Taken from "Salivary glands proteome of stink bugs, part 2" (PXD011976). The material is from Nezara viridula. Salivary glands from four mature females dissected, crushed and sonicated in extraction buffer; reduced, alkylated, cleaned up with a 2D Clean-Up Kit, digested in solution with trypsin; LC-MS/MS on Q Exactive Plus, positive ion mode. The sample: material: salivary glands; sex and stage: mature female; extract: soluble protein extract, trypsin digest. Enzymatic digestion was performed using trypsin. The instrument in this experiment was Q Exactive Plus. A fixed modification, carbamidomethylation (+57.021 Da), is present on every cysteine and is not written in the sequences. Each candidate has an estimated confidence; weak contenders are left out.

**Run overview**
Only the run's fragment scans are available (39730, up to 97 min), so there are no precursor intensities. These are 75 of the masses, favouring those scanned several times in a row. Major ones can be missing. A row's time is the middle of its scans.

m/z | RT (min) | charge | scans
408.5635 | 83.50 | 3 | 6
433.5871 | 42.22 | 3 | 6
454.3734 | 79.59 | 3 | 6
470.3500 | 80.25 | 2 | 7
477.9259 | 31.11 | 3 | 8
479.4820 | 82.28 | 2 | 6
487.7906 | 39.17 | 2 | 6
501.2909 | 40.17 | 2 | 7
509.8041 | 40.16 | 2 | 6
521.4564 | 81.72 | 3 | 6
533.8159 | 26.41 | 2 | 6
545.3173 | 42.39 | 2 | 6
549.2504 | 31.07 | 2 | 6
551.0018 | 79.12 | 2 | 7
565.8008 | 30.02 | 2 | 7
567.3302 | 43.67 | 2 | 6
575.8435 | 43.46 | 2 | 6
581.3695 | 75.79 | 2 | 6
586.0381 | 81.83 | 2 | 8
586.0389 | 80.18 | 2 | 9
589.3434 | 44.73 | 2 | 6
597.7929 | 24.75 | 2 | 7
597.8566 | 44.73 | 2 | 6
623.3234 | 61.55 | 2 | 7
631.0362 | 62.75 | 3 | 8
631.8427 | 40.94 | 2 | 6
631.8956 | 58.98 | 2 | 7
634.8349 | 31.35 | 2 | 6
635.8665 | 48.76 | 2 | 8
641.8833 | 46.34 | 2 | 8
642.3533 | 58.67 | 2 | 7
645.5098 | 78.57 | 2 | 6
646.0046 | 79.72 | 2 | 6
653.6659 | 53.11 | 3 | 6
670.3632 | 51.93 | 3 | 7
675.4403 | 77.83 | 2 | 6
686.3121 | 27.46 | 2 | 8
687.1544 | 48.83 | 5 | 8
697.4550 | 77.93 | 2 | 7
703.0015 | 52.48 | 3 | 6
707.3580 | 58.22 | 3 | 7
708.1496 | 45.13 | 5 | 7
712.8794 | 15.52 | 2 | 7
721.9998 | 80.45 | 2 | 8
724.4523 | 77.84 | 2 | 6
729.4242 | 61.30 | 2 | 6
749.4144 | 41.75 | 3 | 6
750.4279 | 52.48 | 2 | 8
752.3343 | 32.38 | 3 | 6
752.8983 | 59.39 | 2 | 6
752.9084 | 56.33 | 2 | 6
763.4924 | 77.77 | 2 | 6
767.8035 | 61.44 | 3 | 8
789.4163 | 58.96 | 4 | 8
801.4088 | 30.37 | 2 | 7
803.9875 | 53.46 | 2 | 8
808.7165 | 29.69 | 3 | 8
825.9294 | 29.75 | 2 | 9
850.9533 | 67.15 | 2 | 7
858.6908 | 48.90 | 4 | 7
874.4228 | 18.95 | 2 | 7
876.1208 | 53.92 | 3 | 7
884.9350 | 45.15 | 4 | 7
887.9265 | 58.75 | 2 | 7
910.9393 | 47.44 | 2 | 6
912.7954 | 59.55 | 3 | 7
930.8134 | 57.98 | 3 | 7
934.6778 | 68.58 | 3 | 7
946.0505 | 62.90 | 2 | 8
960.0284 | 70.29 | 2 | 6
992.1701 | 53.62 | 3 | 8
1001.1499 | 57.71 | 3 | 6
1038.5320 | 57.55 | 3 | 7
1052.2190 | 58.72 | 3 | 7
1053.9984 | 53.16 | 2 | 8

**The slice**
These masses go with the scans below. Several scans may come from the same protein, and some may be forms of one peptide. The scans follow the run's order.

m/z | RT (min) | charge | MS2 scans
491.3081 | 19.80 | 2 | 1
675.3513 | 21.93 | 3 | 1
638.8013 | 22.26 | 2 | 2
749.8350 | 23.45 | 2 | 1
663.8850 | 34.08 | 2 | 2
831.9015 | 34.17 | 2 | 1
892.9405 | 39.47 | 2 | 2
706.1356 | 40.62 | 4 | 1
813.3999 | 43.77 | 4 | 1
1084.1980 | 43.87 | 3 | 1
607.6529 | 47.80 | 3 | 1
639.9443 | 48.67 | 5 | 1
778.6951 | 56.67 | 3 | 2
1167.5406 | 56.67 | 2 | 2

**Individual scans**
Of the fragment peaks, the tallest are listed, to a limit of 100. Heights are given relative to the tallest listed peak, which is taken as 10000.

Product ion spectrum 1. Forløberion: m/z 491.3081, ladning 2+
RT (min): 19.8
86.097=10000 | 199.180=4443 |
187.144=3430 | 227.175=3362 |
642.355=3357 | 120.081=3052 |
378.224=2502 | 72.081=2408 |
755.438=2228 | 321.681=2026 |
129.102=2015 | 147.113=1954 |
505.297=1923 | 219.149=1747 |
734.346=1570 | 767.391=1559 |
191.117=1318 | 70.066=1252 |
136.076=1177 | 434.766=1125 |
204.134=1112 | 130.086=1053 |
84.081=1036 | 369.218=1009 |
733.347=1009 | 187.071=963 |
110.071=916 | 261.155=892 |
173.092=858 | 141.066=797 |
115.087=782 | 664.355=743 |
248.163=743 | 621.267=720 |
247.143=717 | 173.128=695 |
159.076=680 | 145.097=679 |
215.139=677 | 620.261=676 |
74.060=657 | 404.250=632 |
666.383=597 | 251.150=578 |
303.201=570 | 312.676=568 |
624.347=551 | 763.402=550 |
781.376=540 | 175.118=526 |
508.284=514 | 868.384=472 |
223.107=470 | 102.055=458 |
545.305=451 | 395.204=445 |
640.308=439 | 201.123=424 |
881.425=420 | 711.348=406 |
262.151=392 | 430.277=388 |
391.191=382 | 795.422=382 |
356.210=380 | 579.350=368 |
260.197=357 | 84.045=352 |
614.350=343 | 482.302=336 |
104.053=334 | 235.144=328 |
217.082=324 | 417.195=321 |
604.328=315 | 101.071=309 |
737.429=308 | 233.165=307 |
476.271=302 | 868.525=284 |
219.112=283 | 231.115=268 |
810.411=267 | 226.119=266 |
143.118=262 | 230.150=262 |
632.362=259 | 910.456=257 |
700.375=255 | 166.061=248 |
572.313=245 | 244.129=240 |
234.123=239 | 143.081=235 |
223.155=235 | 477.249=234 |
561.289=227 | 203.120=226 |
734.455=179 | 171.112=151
Proposed peptide: LLIHTGVTK (firm, 99%)
From: Rab GDP dissociation inhibitor (NEZAVI_LOCUS9817, A0A9P0MPW0)
Peaks accounted for: Imm-V at 72.081, Imm-T at 74.060, Imm-K-NH3 at 84.081, Imm-L/I at 86.097, Imm-H at 110.071, y1-H2O at 129.102, y1-NH3 at 130.086, internal TG-H2O at 141.066, y1 at 147.113, internal TG at 159.076, internal VT-CO at 173.128, a2 at 199.180, internal VT at 201.123, internal IH-CO at 223.155, b2 at 227.175, y2-H2O at 230.150, y2 at 248.163, internal IH at 251.150, y6-H2O^2 at 312.676, y6^2 at 321.681, y7-H2O^2 at 369.218, y7^2 at 378.224, internal HTGV at 395.204, y4 at 404.250, y8^2 at 434.766, precursor-H2O^2 at 482.302, y5 at 505.297, y6-H2O at 624.347, y6 at 642.355, b7 at 734.455, y7-H2O at 737.429, y7 at 755.438, y8 at 868.525

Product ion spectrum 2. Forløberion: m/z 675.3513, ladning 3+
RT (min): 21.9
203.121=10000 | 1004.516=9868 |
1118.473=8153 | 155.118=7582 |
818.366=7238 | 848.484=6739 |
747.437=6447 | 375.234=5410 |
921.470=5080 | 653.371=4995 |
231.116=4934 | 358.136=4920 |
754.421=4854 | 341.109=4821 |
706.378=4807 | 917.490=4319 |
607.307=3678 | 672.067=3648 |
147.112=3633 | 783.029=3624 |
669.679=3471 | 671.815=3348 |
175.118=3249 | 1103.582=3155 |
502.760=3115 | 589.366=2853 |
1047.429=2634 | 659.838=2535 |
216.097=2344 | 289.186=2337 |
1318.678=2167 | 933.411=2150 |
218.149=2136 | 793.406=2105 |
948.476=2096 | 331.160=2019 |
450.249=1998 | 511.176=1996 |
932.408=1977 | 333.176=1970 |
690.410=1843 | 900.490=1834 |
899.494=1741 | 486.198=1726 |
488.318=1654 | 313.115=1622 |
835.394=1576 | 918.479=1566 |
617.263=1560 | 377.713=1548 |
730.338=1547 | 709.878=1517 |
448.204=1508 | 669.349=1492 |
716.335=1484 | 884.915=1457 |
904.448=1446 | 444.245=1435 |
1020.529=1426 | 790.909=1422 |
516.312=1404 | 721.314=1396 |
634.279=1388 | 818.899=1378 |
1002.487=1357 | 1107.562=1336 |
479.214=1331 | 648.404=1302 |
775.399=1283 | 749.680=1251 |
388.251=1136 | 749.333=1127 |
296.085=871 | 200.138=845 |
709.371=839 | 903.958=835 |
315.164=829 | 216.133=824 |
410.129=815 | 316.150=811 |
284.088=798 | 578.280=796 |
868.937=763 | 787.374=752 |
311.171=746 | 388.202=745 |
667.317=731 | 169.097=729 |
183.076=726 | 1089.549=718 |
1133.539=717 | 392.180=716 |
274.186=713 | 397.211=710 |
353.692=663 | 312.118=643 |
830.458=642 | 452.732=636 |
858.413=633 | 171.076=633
Proposed peptide: KSDIYVSQVSYTHQVAAK (firm, 99%)
From: Rab GDP dissociation inhibitor (NEZAVI_LOCUS9817, A0A9P0MPW0)
Peaks accounted for: y1 at 147.112, y2-H2O at 200.138, b2 at 216.133, y2 at 218.149, y3 at 289.186, internal VSQ at 315.164, internal SDI at 316.150, b3 at 331.160, b6^2 at 353.692, y7^2 at 377.713, b7-H2O^2 at 388.202, y4 at 388.251, internal DIY at 392.180, b7^2 at 397.211, b4 at 444.245, internal SDIY at 479.214, y9^2 at 502.760, y5 at 516.312, b5 at 607.307, y6 at 653.371, y12^2 at 659.838, precursor-H2O^3 at 669.349, precursor-NH3^3 at 669.679, b6 at 706.378, y13^2 at 709.371, y7 at 754.421, b7-H2O at 775.399, y14^2 at 790.909, b7 at 793.406, b14^2 at 818.899, b16^2 at 903.958, b8-NH3 at 904.448, y8 at 917.490, b8 at 921.470, y17^2 at 948.476, y9 at 1004.516, b9 at 1020.529, b10-H2O at 1089.549, y10 at 1103.582, b10 at 1107.562, y12 at 1318.678

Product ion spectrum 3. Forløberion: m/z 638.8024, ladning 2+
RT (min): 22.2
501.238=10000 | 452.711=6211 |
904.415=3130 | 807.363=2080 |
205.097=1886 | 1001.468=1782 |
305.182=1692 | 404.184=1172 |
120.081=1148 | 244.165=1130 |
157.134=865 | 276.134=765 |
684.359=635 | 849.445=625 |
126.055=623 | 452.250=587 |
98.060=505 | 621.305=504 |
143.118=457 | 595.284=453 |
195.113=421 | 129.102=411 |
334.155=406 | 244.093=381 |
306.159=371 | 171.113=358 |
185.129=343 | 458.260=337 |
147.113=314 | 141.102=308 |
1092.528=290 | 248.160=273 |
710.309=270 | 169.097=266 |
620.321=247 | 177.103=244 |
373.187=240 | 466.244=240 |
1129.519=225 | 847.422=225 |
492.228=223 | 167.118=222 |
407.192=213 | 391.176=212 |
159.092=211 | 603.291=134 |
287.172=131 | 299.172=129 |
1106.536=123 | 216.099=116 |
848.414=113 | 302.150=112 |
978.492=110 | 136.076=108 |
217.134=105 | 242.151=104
Proposed peptide: FGAPPPDEAYGR (firm, 99%)
From: Rab GDP dissociation inhibitor (NEZAVI_LOCUS9817, A0A9P0MPW0)
Peaks accounted for: Imm-F at 120.081, Imm-Y at 136.076, internal AP-CO at 141.102, internal PP-CO at 167.118, internal AP at 169.097, a2 at 177.103, internal PP at 195.113, b2 at 205.097, b3 at 276.134, b4 at 373.187, y7^2 at 404.184, internal PPPD at 407.192, y8^2 at 452.711, y4 at 466.244, y9-H2O^2 at 492.228, y9^2 at 501.238, y5 at 595.284, y6 at 710.309, y7 at 807.363, y8 at 904.415, y9 at 1001.468, y11 at 1129.519

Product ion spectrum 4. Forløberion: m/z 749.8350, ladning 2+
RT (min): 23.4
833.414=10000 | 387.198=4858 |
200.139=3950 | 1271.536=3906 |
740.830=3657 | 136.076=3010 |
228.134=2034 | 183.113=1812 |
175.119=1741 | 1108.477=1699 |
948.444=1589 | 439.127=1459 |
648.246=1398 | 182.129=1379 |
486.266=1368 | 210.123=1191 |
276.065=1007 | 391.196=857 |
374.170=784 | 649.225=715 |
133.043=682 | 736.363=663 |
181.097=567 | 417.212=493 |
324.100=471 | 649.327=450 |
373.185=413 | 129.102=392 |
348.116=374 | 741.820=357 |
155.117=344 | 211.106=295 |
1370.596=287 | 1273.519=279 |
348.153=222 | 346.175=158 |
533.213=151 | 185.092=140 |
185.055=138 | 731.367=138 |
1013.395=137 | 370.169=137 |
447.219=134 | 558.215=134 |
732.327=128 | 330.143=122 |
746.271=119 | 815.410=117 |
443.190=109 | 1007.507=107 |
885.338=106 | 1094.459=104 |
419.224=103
Proposed peptide: QVYCDPSYVPDR (firm, 99%)
From: Rab GDP dissociation inhibitor (NEZAVI_LOCUS9817, A0A9P0MPW0)
Peaks accounted for: Imm-C(cam) at 133.043, Imm-Y at 136.076, y1 at 175.119, internal PS at 185.092, a2 at 200.139, b2-H2O at 210.123, b2-NH3 at 211.106, b2 at 228.134, internal CD at 276.065, internal YC at 324.100, internal PSY-H2O at 330.143, internal PSY at 348.153, y3-NH3 at 370.169, b3-H2O at 373.185, b3-NH3 at 374.170, y3 at 387.198, b3 at 391.196, y7^2 at 417.212, internal YCD at 439.127, y4 at 486.266, b4-H2O at 533.213, b5-H2O at 648.246, b5-NH3 at 649.225, y5 at 649.327, y6 at 736.363, precursor-H2O^2 at 740.830, b6-NH3 at 746.271, y7-H2O at 815.410, y7 at 833.414, y8 at 948.444, b8 at 1013.395, b9-H2O at 1094.459, y9 at 1108.477, y10 at 1271.536, y11 at 1370.596

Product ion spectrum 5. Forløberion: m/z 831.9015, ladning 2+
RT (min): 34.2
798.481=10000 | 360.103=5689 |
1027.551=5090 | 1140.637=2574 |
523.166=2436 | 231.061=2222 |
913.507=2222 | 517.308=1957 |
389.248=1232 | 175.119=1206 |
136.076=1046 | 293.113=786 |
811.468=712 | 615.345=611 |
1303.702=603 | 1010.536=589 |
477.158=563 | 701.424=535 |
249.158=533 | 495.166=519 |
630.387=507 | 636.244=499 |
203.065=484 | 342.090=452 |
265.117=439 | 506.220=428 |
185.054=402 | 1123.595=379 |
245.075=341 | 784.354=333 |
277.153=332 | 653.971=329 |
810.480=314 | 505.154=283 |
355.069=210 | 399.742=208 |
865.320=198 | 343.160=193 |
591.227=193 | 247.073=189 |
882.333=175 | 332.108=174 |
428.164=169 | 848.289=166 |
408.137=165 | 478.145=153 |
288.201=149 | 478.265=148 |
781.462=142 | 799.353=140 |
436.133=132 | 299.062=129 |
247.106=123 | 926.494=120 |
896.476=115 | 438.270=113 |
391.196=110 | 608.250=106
Proposed peptide: DDEYLNDPAIQTIR (firm, 99%)
From: Rab GDP dissociation inhibitor (NEZAVI_LOCUS9817, A0A9P0MPW0)
Peaks accounted for: Imm-Y at 136.076, y1 at 175.119, a2 at 203.065, b2 at 231.061, internal DE at 245.075, internal YL-CO at 249.158, internal EY-CO at 265.117, internal YL at 277.153, y2 at 288.201, internal EY at 293.113, a3 at 332.108, b3-H2O at 342.090, internal LND at 343.160, b3 at 360.103, y3 at 389.248, internal YLN at 391.196, y7^2 at 399.742, internal DEY at 408.137, b4-H2O at 505.154, internal YLND at 506.220, y4 at 517.308, b4 at 523.166, y5 at 630.387, b5 at 636.244, y6 at 701.424, y7-NH3 at 781.462, y7 at 798.481, b7-NH3 at 848.289, b7 at 865.320, y8-NH3 at 896.476, y8 at 913.507, y9-NH3 at 1010.536, y9 at 1027.551, y10-NH3 at 1123.595, y10 at 1140.637, y11 at 1303.702

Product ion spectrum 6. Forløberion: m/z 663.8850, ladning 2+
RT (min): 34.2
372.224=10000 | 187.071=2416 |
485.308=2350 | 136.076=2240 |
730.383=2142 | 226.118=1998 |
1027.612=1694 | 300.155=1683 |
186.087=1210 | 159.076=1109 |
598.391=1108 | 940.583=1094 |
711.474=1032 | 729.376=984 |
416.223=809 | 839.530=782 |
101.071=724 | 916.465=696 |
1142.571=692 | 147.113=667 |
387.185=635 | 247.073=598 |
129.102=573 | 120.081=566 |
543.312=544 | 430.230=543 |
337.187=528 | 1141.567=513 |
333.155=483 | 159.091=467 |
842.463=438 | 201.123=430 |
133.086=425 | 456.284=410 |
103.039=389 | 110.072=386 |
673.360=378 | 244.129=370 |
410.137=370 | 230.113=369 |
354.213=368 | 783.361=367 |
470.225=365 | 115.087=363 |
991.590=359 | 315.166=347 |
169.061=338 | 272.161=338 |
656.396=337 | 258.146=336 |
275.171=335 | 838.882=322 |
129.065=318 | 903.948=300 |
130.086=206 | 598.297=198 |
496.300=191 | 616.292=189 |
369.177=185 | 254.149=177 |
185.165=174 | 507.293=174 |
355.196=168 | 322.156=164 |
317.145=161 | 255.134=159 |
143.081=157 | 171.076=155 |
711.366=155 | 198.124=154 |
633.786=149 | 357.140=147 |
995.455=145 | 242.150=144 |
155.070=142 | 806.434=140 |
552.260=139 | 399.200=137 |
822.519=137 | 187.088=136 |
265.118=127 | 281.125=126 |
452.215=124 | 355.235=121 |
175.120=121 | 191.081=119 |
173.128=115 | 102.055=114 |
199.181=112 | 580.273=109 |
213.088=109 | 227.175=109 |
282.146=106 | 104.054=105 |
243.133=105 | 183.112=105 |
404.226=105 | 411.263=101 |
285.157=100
Proposed peptide: DALSTQIIIPQK (firm, 99%)
From: Rab GDP dissociation inhibitor (NEZAVI_LOCUS9817, A0A9P0MPW0)
Peaks accounted for: Imm-Q at 101.071, y1-H2O at 129.102, y1-NH3 at 130.086, y1 at 147.113, a2 at 159.076, b2-H2O at 169.061, internal LS-CO at 173.128, internal LS-H2O at 183.112, b2 at 187.071, internal PQ-CO at 198.124, internal II-CO at 199.181, internal LS at 201.123, internal PQ at 226.118, internal II at 227.175, internal TQ at 230.113, internal QI at 242.150, y2-NH3 at 258.146, a3 at 272.161, y2 at 275.171, b3-H2O at 282.146, b3 at 300.155, internal STQ at 317.145, y3-H2O at 354.213, y3-NH3 at 355.196, internal QII at 355.235, b4-H2O at 369.177, y3 at 372.224, b4 at 387.185, internal LSTQ at 430.230, internal TQII at 456.284, b5-H2O at 470.225, y4 at 485.308, y5 at 598.391, b6 at 616.292, b7-H2O at 711.366, y6 at 711.474, b7 at 729.376, y7 at 839.530, b8 at 842.463, y8 at 940.583, y9 at 1027.612

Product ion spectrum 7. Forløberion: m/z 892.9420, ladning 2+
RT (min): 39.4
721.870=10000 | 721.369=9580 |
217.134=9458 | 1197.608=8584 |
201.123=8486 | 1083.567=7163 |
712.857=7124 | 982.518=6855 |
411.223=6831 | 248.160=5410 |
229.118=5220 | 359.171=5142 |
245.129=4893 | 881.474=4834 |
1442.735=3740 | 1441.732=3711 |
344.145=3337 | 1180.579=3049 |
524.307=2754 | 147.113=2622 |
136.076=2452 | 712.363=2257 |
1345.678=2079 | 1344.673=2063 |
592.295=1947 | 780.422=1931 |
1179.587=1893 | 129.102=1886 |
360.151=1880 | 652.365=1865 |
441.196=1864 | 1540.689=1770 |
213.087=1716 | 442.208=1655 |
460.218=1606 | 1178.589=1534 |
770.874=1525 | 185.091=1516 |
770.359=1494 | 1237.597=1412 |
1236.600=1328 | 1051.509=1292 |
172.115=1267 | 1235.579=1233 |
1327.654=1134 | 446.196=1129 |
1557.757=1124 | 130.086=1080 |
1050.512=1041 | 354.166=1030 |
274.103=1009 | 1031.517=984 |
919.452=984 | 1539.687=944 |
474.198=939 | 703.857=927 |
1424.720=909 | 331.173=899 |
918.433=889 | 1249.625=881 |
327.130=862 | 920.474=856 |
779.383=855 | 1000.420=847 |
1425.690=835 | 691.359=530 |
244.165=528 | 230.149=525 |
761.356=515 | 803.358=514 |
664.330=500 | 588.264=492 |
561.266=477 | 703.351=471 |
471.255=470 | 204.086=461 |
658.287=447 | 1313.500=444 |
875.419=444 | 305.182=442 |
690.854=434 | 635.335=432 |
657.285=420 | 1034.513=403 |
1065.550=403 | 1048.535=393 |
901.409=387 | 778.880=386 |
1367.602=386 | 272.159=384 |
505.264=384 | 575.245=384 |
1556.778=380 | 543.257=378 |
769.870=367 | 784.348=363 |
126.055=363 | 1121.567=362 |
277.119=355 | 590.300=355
Proposed peptide: DLDPFNTTTQQLYTK (firm, 99%)
From: Rab GDP dissociation inhibitor (NEZAVI_LOCUS9817, A0A9P0MPW0)
Peaks accounted for: y1-H2O at 129.102, y1-NH3 at 130.086, Imm-Y at 136.076, y1 at 147.113, internal DP-CO at 185.091, a2 at 201.123, internal DP at 213.087, internal PF-CO at 217.134, b2 at 229.118, y2-H2O at 230.149, internal PF at 245.129, y2 at 248.160, b3 at 344.145, internal PFN at 359.171, y3 at 411.223, b4 at 441.196, internal PFNT at 460.218, internal TQQL at 471.255, internal DPFN at 474.198, y4 at 524.307, internal PFNTT at 561.266, b5 at 588.264, y10-H2O^2 at 590.300, y5-NH3 at 635.335, y5 at 652.365, y11-NH3^2 at 664.330, y12-H2O^2 at 712.363, y12-NH3^2 at 712.857, y12^2 at 721.369, y12^2 isotope at 721.870, y13-H2O^2 at 769.870, y13^2 at 778.880, y6 at 780.422, b7 at 803.358, y7 at 881.474, y8 at 982.518, y9-H2O at 1065.550, y9 at 1083.567, y10-NH3 at 1180.579, y10 at 1197.608, y11-NH3 at 1327.654, y11 at 1344.673, y11 isotope at 1345.678, y12 at 1441.732, y12 isotope at 1442.735

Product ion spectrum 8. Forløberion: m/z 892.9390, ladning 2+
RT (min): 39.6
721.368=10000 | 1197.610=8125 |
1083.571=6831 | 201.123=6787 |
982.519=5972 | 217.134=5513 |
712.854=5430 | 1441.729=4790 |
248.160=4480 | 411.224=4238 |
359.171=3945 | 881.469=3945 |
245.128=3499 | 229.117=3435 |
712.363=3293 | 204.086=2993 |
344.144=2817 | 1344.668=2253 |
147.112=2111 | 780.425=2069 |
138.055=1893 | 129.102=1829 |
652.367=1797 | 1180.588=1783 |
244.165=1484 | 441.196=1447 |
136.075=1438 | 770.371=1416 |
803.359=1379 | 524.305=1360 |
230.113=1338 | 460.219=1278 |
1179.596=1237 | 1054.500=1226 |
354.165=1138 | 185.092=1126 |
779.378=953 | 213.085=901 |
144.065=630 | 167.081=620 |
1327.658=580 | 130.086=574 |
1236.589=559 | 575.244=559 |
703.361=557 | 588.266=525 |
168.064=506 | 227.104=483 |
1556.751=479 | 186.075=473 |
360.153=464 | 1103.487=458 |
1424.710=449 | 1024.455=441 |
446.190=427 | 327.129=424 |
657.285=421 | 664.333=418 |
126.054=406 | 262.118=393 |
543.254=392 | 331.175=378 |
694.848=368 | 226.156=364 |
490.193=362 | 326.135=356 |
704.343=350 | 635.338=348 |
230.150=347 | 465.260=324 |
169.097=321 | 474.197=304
Same precursor as scan 7 and at about the same time. Recurring here: scan 7's y6, y7, y8, y9, y10, y11, y12 and y12^2.
Proposed peptide: DLDPFNTTTQQLYTK (firm, 99%)
From: Rab GDP dissociation inhibitor (NEZAVI_LOCUS9817, A0A9P0MPW0)
Peaks accounted for: y1-H2O at 129.102, y1-NH3 at 130.086, Imm-Y at 136.075, y1 at 147.112, internal DP-CO at 185.092, a2 at 201.123, internal DP at 213.085, internal PF-CO at 217.134, b2 at 229.117, internal TQ at 230.113, y2-H2O at 230.150, internal PF at 245.128, y2 at 248.160, internal FN at 262.118, b3-H2O at 326.135, b3 at 344.144, internal PFN at 359.171, internal DPF at 360.153, y3 at 411.224, b4 at 441.196, internal PFNT at 460.219, internal DPFN at 474.197, y4 at 524.305, b5 at 588.266, y5-NH3 at 635.338, y5 at 652.367, y11-NH3^2 at 664.333, y12-H2O^2 at 712.363, y12-NH3^2 at 712.854, y12^2 at 721.368, y13-NH3^2 at 770.371, y6 at 780.425, b7 at 803.359, y7 at 881.469, y8 at 982.519, y9 at 1083.571, y10-H2O at 1179.596, y10-NH3 at 1180.588, y10 at 1197.610, y11-NH3 at 1327.658, y11 at 1344.668, y12-NH3 at 1424.710, y12 at 1441.729, y13 at 1556.751

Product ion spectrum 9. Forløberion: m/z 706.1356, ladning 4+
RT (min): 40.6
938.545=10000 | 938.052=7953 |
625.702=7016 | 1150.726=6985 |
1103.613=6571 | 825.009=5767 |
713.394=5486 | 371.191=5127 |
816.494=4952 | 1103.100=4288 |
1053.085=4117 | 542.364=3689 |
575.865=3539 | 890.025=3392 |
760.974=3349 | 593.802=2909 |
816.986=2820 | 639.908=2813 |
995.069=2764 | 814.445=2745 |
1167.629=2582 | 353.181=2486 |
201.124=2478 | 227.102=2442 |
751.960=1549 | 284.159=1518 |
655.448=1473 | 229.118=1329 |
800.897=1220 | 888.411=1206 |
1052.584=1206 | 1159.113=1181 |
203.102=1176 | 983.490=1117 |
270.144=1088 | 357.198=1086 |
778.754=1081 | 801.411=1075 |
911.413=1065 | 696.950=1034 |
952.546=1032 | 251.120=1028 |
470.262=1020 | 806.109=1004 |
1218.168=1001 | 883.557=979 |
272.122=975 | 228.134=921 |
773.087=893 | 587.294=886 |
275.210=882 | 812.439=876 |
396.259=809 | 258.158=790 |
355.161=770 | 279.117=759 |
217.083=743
Proposed peptide: VSTTVETDNPEQEIKPGLDLLGPIKK (firm, 99%)
From: Rab GDP dissociation inhibitor (NEZAVI_LOCUS9817, A0A9P0MPW0)
Peaks accounted for: internal TV at 201.124, internal TT at 203.102, internal TD at 217.083, internal PE at 227.102, internal VE at 229.118, b3-H2O at 270.144, y2 at 275.210, internal PEQ at 355.161, b4-H2O at 371.191, internal IKPG at 396.259, b5-H2O at 470.262, y5 at 542.364, y11^2 at 575.865, y17^3 at 625.702, y12^2 at 639.908, y6 at 655.448, y14-H2O^2 at 751.960, y14^2 at 760.974, y21^3 at 778.754, y15-NH3^2 at 816.494, y15^2 at 825.009, y8 at 883.557, y17^2 at 938.052, y17^2 isotope at 938.545, y18^2 at 995.069, y19^2 at 1052.584, y20^2 at 1103.100, y11 at 1150.726, y21-NH3^2 at 1159.113, y21^2 at 1167.629

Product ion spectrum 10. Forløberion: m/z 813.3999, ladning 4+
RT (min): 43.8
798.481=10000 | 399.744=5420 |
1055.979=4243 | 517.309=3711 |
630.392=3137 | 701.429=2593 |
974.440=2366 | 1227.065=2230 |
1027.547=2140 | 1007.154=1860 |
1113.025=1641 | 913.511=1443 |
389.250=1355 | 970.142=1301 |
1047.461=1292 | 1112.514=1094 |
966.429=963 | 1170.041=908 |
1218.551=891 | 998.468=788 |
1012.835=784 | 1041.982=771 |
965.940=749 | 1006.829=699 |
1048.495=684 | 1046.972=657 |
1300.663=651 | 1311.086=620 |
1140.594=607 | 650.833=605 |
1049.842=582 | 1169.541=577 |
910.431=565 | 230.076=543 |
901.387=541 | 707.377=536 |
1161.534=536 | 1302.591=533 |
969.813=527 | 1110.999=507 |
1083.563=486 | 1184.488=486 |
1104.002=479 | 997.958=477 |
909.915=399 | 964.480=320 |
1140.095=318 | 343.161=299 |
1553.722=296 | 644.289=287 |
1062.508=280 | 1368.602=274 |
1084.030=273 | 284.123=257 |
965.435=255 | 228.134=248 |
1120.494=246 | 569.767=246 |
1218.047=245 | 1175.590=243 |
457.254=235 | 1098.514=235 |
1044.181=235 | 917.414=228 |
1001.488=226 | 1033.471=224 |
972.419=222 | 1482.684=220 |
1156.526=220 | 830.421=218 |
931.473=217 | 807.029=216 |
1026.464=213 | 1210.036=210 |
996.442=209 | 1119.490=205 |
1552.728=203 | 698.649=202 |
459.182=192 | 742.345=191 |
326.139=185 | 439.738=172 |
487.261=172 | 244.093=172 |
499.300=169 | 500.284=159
Relative to scan 5, the neutral mass is about 1587.78 Da heavier. Recurring here: scan 5's y3, y4, y5, y6, y7, y7^2, y8 and y9.
Proposed peptide: NTQDFTGHALALYRDDEYLNDPAIQTIR (firm, 99%)
From: Rab GDP dissociation inhibitor (NEZAVI_LOCUS9817, A0A9P0MPW0)
Peaks accounted for: internal LN at 228.134, internal ND at 230.076, internal QD at 244.093, internal DPA at 284.123, b3-H2O at 326.139, internal LND at 343.161, y3 at 389.250, y7^2 at 399.744, y8^2 at 457.254, b4 at 459.182, y4-H2O at 499.300, y4-NH3 at 500.284, y4 at 517.309, b11-H2O^2 at 569.767, y5 at 630.392, y6 at 701.429, y7 at 798.481, b8 at 901.387, b16^2 at 909.915, y8 at 913.511, y24^3 at 931.473, b17-H2O^2 at 965.435, b17-NH3^2 at 965.940, y25^3 at 969.813, y25^3 isotope at 970.142, b9 at 972.419, b17^2 at 974.440, y9 at 1027.547, b18-H2O^2 at 1046.972, b18-NH3^2 at 1047.461, b18^2 at 1055.979, y18^2 at 1083.563, b19-NH3^2 at 1104.002, b19^2 at 1112.514, b19^2 isotope at 1113.025, y19^2 at 1140.095, y19^2 isotope at 1140.594, b11 at 1156.526, b20^2 at 1169.541, b20^2 isotope at 1170.041, y20^2 at 1175.590, b21-H2O^2 at 1218.047, b21-NH3^2 at 1218.551, b21^2 at 1227.065, b23-NH3^2 at 1302.591, b23^2 at 1311.086

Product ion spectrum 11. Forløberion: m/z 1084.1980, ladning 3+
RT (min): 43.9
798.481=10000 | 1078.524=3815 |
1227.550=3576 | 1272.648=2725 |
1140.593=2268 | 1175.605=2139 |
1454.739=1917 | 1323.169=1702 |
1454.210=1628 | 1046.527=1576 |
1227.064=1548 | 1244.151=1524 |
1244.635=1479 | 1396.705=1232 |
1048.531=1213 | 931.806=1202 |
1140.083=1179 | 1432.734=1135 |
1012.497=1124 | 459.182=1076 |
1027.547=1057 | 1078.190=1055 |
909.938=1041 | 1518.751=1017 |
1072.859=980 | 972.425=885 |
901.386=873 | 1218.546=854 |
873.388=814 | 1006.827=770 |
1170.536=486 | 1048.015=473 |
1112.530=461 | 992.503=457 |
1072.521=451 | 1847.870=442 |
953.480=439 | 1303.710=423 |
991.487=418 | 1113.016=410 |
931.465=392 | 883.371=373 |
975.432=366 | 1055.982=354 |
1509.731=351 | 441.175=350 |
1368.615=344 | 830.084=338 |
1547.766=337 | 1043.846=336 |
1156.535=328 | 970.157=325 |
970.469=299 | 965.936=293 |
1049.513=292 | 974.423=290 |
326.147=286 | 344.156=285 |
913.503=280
The same neutral mass as scan 10, at another charge and at about the same time. The peaks in common include that scan's b18^2, b19^2, b21^2, y7, y8, y9, y19^2 and y20^2.
Proposed peptide: NTQDFTGHALALYRDDEYLNDPAIQTIR (firm, 99%)
From: Rab GDP dissociation inhibitor (NEZAVI_LOCUS9817, A0A9P0MPW0)
Peaks accounted for: b3-H2O at 326.147, b3 at 344.156, b4-H2O at 441.175, b4 at 459.182, y7 at 798.481, a8 at 873.388, b8-H2O at 883.371, b8 at 901.386, b16^2 at 909.938, y8 at 913.503, b17-NH3^2 at 965.936, b9 at 972.425, y16^2 at 991.487, y26^3 at 1012.497, y9 at 1027.547, y17^2 at 1048.015, b18^2 at 1055.982, precursor-H2O^3 at 1078.190, precursor-NH3^3 at 1078.524, b19^2 at 1112.530, y19^2 at 1140.083, y19^2 isotope at 1140.593, b11 at 1156.535, y20^2 at 1175.605, b21-NH3^2 at 1218.546, b21^2 at 1227.064, y21^2 at 1244.151, y22^2 at 1272.648, y11 at 1303.710, y23^2 at 1323.169, y24^2 at 1396.705, y12 at 1432.734, y25^2 at 1454.210, y26-NH3^2 at 1509.731, y13 at 1547.766

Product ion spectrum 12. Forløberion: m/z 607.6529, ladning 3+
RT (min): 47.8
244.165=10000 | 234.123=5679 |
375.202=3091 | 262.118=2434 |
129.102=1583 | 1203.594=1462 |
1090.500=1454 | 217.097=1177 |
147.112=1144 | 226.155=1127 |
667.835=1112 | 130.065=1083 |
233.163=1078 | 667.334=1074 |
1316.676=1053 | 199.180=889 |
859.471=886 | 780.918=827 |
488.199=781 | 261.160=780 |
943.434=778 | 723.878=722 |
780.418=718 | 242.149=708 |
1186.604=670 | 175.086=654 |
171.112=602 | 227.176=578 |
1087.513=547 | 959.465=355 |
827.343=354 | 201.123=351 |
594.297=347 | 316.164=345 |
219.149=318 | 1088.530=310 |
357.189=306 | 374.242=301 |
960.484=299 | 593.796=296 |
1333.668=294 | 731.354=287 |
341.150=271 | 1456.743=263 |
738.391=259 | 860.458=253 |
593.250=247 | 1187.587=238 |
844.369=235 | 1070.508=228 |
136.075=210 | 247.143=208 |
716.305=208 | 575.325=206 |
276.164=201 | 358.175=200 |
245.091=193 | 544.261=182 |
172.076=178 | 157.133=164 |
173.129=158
Proposed peptide: NFLIFVQDIKEDDPK (firm, 99%)
From: Rab GDP dissociation inhibitor (NEZAVI_LOCUS9817, A0A9P0MPW0)
Peaks accounted for: y1-H2O at 129.102, y1 at 147.112, internal LI-CO at 199.180, internal FV-CO at 219.149, y2-H2O at 226.155, internal LI at 227.176, internal FL-CO at 233.163, a2 at 234.123, y2 at 244.165, b2-NH3 at 245.091, internal FV at 247.143, internal FL at 261.160, b2 at 262.118, b3-H2O at 357.189, b3-NH3 at 358.175, internal FLI at 374.242, b3 at 375.202, internal KEDD at 488.199, y9^2 at 544.261, y10^2 at 593.796, y10^2 isotope at 594.297, y11^2 at 667.334, y11^2 isotope at 667.835, y12^2 at 723.878, y6 at 731.354, y13^2 at 780.418, y13^2 isotope at 780.918, y8 at 959.465, b8-NH3 at 960.484, y9-NH3 at 1070.508, y9 at 1087.513, y10 at 1186.604, y11 at 1333.668

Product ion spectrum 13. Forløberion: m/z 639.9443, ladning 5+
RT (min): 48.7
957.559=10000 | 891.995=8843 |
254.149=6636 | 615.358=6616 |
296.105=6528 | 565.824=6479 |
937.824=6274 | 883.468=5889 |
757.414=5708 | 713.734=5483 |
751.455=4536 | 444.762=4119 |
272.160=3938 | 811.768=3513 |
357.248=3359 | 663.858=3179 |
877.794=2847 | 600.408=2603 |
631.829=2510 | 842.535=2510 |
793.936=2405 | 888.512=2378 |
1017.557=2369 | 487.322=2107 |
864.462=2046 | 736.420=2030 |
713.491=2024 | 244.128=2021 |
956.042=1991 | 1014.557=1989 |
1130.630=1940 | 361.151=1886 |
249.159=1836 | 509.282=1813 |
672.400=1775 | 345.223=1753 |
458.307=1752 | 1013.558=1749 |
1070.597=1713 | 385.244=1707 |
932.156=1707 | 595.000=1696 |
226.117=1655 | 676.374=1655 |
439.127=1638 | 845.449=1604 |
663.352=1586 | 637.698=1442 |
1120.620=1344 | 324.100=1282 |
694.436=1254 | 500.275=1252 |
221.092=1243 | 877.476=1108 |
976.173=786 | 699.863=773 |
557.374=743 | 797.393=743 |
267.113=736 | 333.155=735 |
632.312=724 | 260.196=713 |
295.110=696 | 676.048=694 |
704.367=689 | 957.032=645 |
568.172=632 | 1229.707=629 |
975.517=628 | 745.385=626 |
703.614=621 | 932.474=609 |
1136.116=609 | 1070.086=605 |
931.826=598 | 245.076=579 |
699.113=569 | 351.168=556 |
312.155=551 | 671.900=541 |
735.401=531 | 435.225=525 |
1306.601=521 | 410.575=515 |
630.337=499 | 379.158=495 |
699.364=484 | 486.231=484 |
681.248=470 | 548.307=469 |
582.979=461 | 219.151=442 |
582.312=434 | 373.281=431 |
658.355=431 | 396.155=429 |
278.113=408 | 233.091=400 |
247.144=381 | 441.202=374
Proposed peptide: LSAIYGGTYMLDKPVDEIVLEHGHVIGIR (firm, 99%)
From: Rab GDP dissociation inhibitor (NEZAVI_LOCUS9817, A0A9P0MPW0)
Peaks accounted for: internal YG at 221.092, internal DK at 244.128, internal DE at 245.076, b3-H2O at 254.149, internal YM-CO at 267.113, b3 at 272.160, internal YGG at 278.113, internal YM at 295.110, internal PVD at 312.155, y3 at 345.223, a4 at 357.248, internal YGGT at 379.158, b4 at 385.244, internal TYM at 396.155, y11^3 at 410.575, internal SAIY at 435.225, y8^2 at 444.762, y4 at 458.307, y9-H2O^2 at 500.275, y9^2 at 509.282, b5 at 548.307, y5 at 557.374, y10^2 at 565.824, y16^3 at 595.000, y11^2 at 615.358, y17^3 at 637.698, y12^2 at 671.900, y18^3 at 676.048, y6 at 694.436, y19^3 at 713.734, y13^2 at 736.420, b8-H2O at 745.385, y7 at 751.455, y20^3 at 757.414, y14^2 at 793.936, y21^3 at 811.768, y22^3 at 845.449, y23^3 at 864.462, y24^3 at 883.468, y8 at 888.512, y16^2 at 891.995, y25^3 at 937.824, y17^2 at 956.042, y26^3 at 975.517, y18^2 at 1013.558, y9 at 1017.557, y10 at 1130.630, y11 at 1229.707

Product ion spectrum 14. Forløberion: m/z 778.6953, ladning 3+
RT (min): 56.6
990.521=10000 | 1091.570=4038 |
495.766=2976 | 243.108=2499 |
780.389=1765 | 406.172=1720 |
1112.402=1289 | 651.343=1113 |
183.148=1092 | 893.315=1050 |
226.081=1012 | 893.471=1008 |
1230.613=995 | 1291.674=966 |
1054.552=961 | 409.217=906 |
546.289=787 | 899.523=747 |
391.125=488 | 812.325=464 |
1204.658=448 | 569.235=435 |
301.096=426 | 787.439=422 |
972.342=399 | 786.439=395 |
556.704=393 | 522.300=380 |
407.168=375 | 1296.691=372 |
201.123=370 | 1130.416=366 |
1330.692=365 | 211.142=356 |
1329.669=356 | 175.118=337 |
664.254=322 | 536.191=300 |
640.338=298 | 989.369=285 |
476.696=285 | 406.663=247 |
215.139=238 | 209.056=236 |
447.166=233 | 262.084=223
Proposed peptide: NQYYGGECASITPLEELFSR (firm, 99%)
From: Rab GDP dissociation inhibitor (NEZAVI_LOCUS9817, A0A9P0MPW0)
Peaks accounted for: y1 at 175.118, internal PL-CO at 183.148, internal SI at 201.123, internal PL at 211.142, internal IT at 215.139, b2-NH3 at 226.081, b2 at 243.108, b3 at 406.172, y3 at 409.217, y8^2 at 495.766, y4 at 522.300, y9^2 at 546.289, b4 at 569.235, y5 at 651.343, y6 at 780.389, b7 at 812.325, y7 at 893.471, b8 at 972.342, y8 at 990.521, y9 at 1091.570, b10-H2O at 1112.402, b10 at 1130.416, y10 at 1204.658, y11 at 1291.674

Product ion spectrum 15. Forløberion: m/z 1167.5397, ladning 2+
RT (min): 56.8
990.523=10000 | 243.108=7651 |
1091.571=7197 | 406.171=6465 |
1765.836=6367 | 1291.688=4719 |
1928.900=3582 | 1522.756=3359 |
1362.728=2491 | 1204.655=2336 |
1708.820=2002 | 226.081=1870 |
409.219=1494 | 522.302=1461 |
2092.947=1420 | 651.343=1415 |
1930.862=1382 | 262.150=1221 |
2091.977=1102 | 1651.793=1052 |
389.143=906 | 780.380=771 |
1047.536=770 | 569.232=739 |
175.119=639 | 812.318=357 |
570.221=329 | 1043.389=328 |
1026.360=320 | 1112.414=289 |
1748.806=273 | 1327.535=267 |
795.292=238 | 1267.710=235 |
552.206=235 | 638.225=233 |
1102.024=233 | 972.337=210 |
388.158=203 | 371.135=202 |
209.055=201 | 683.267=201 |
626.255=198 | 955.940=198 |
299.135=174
Same neutral mass as scan 14, at another charge and at about the same time. Recurring here: that scan's y3, y4, y5, y6, y8, y9, y10 and y11.
Proposed peptide: NQYYGGECASITPLEELFSR (firm, 99%)
From: Rab GDP dissociation inhibitor (NEZAVI_LOCUS9817, A0A9P0MPW0)
Peaks accounted for: y1 at 175.119, b2-NH3 at 226.081, b2 at 243.108, y2 at 262.150, b3-H2O at 388.158, b3-NH3 at 389.143, b3 at 406.171, y3 at 409.219, y4 at 522.302, b4-NH3 at 552.206, b4 at 569.232, b5 at 626.255, y5 at 651.343, y6 at 780.380, b7-NH3 at 795.292, b7 at 812.318, y17-H2O^2 at 955.940, y8 at 990.523, b9-NH3 at 1026.360, b9 at 1043.389, y9 at 1091.571, b10-H2O at 1112.414, y10 at 1204.655, y11 at 1291.688, b12-NH3 at 1327.535, y12 at 1362.728, y13 at 1522.756, y14 at 1651.793, y15 at 1708.820, y16-NH3 at 1748.806, y16 at 1765.836, y17 at 1928.900, y18 at 2091.977

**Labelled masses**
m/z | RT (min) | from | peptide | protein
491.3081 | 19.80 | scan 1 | LLIHTGVTK | Rab GDP dissociation inhibitor (A0A9P0MPW0)
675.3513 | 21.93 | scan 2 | KSDIYVSQVSYTHQVAAK | Rab GDP dissociation inhibitor (A0A9P0MPW0)
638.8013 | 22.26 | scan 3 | FGAPPPDEAYGR | Rab GDP dissociation inhibitor (A0A9P0MPW0)
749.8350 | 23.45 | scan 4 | QVYCDPSYVPDR | Rab GDP dissociation inhibitor (A0A9P0MPW0)
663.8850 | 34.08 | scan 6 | DALSTQIIIPQK | Rab GDP dissociation inhibitor (A0A9P0MPW0)
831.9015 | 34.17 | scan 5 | DDEYLNDPAIQTIR | Rab GDP dissociation inhibitor (A0A9P0MPW0)
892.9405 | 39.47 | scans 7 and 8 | DLDPFNTTTQQLYTK | Rab GDP dissociation inhibitor (A0A9P0MPW0)
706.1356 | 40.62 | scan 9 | VSTTVETDNPEQEIKPGLDLLGPIKK | Rab GDP dissociation inhibitor (A0A9P0MPW0)
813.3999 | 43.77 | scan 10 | NTQDFTGHALALYRDDEYLNDPAIQTIR | Rab GDP dissociation inhibitor (A0A9P0MPW0)
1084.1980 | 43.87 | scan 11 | NTQDFTGHALALYRDDEYLNDPAIQTIR | Rab GDP dissociation inhibitor (A0A9P0MPW0)
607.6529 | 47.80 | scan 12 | NFLIFVQDIKEDDPK | Rab GDP dissociation inhibitor (A0A9P0MPW0)
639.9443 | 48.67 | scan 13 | LSAIYGGTYMLDKPVDEIVLEHGHVIGIR | Rab GDP dissociation inhibitor (A0A9P0MPW0)
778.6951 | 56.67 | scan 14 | NQYYGGECASITPLEELFSR | Rab GDP dissociation inhibitor (A0A9P0MPW0)
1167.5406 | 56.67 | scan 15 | NQYYGGECASITPLEELFSR | Rab GDP dissociation inhibitor (A0A9P0MPW0)

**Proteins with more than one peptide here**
- Scans 1, 2, 3, 4, 5, 6, 7, 8, 9, 10, 11, 12, 13, 14 and 15: 12 peptides of Rab GDP dissociation inhibitor (NEZAVI_LOCUS9817, A0A9P0MPW0). These scans cover residues 36-67, 89-97, 141-155, 159-173, 179-206, 240-268, 278-289, 312-323, 328-345 and 352-377 of its 442 residues.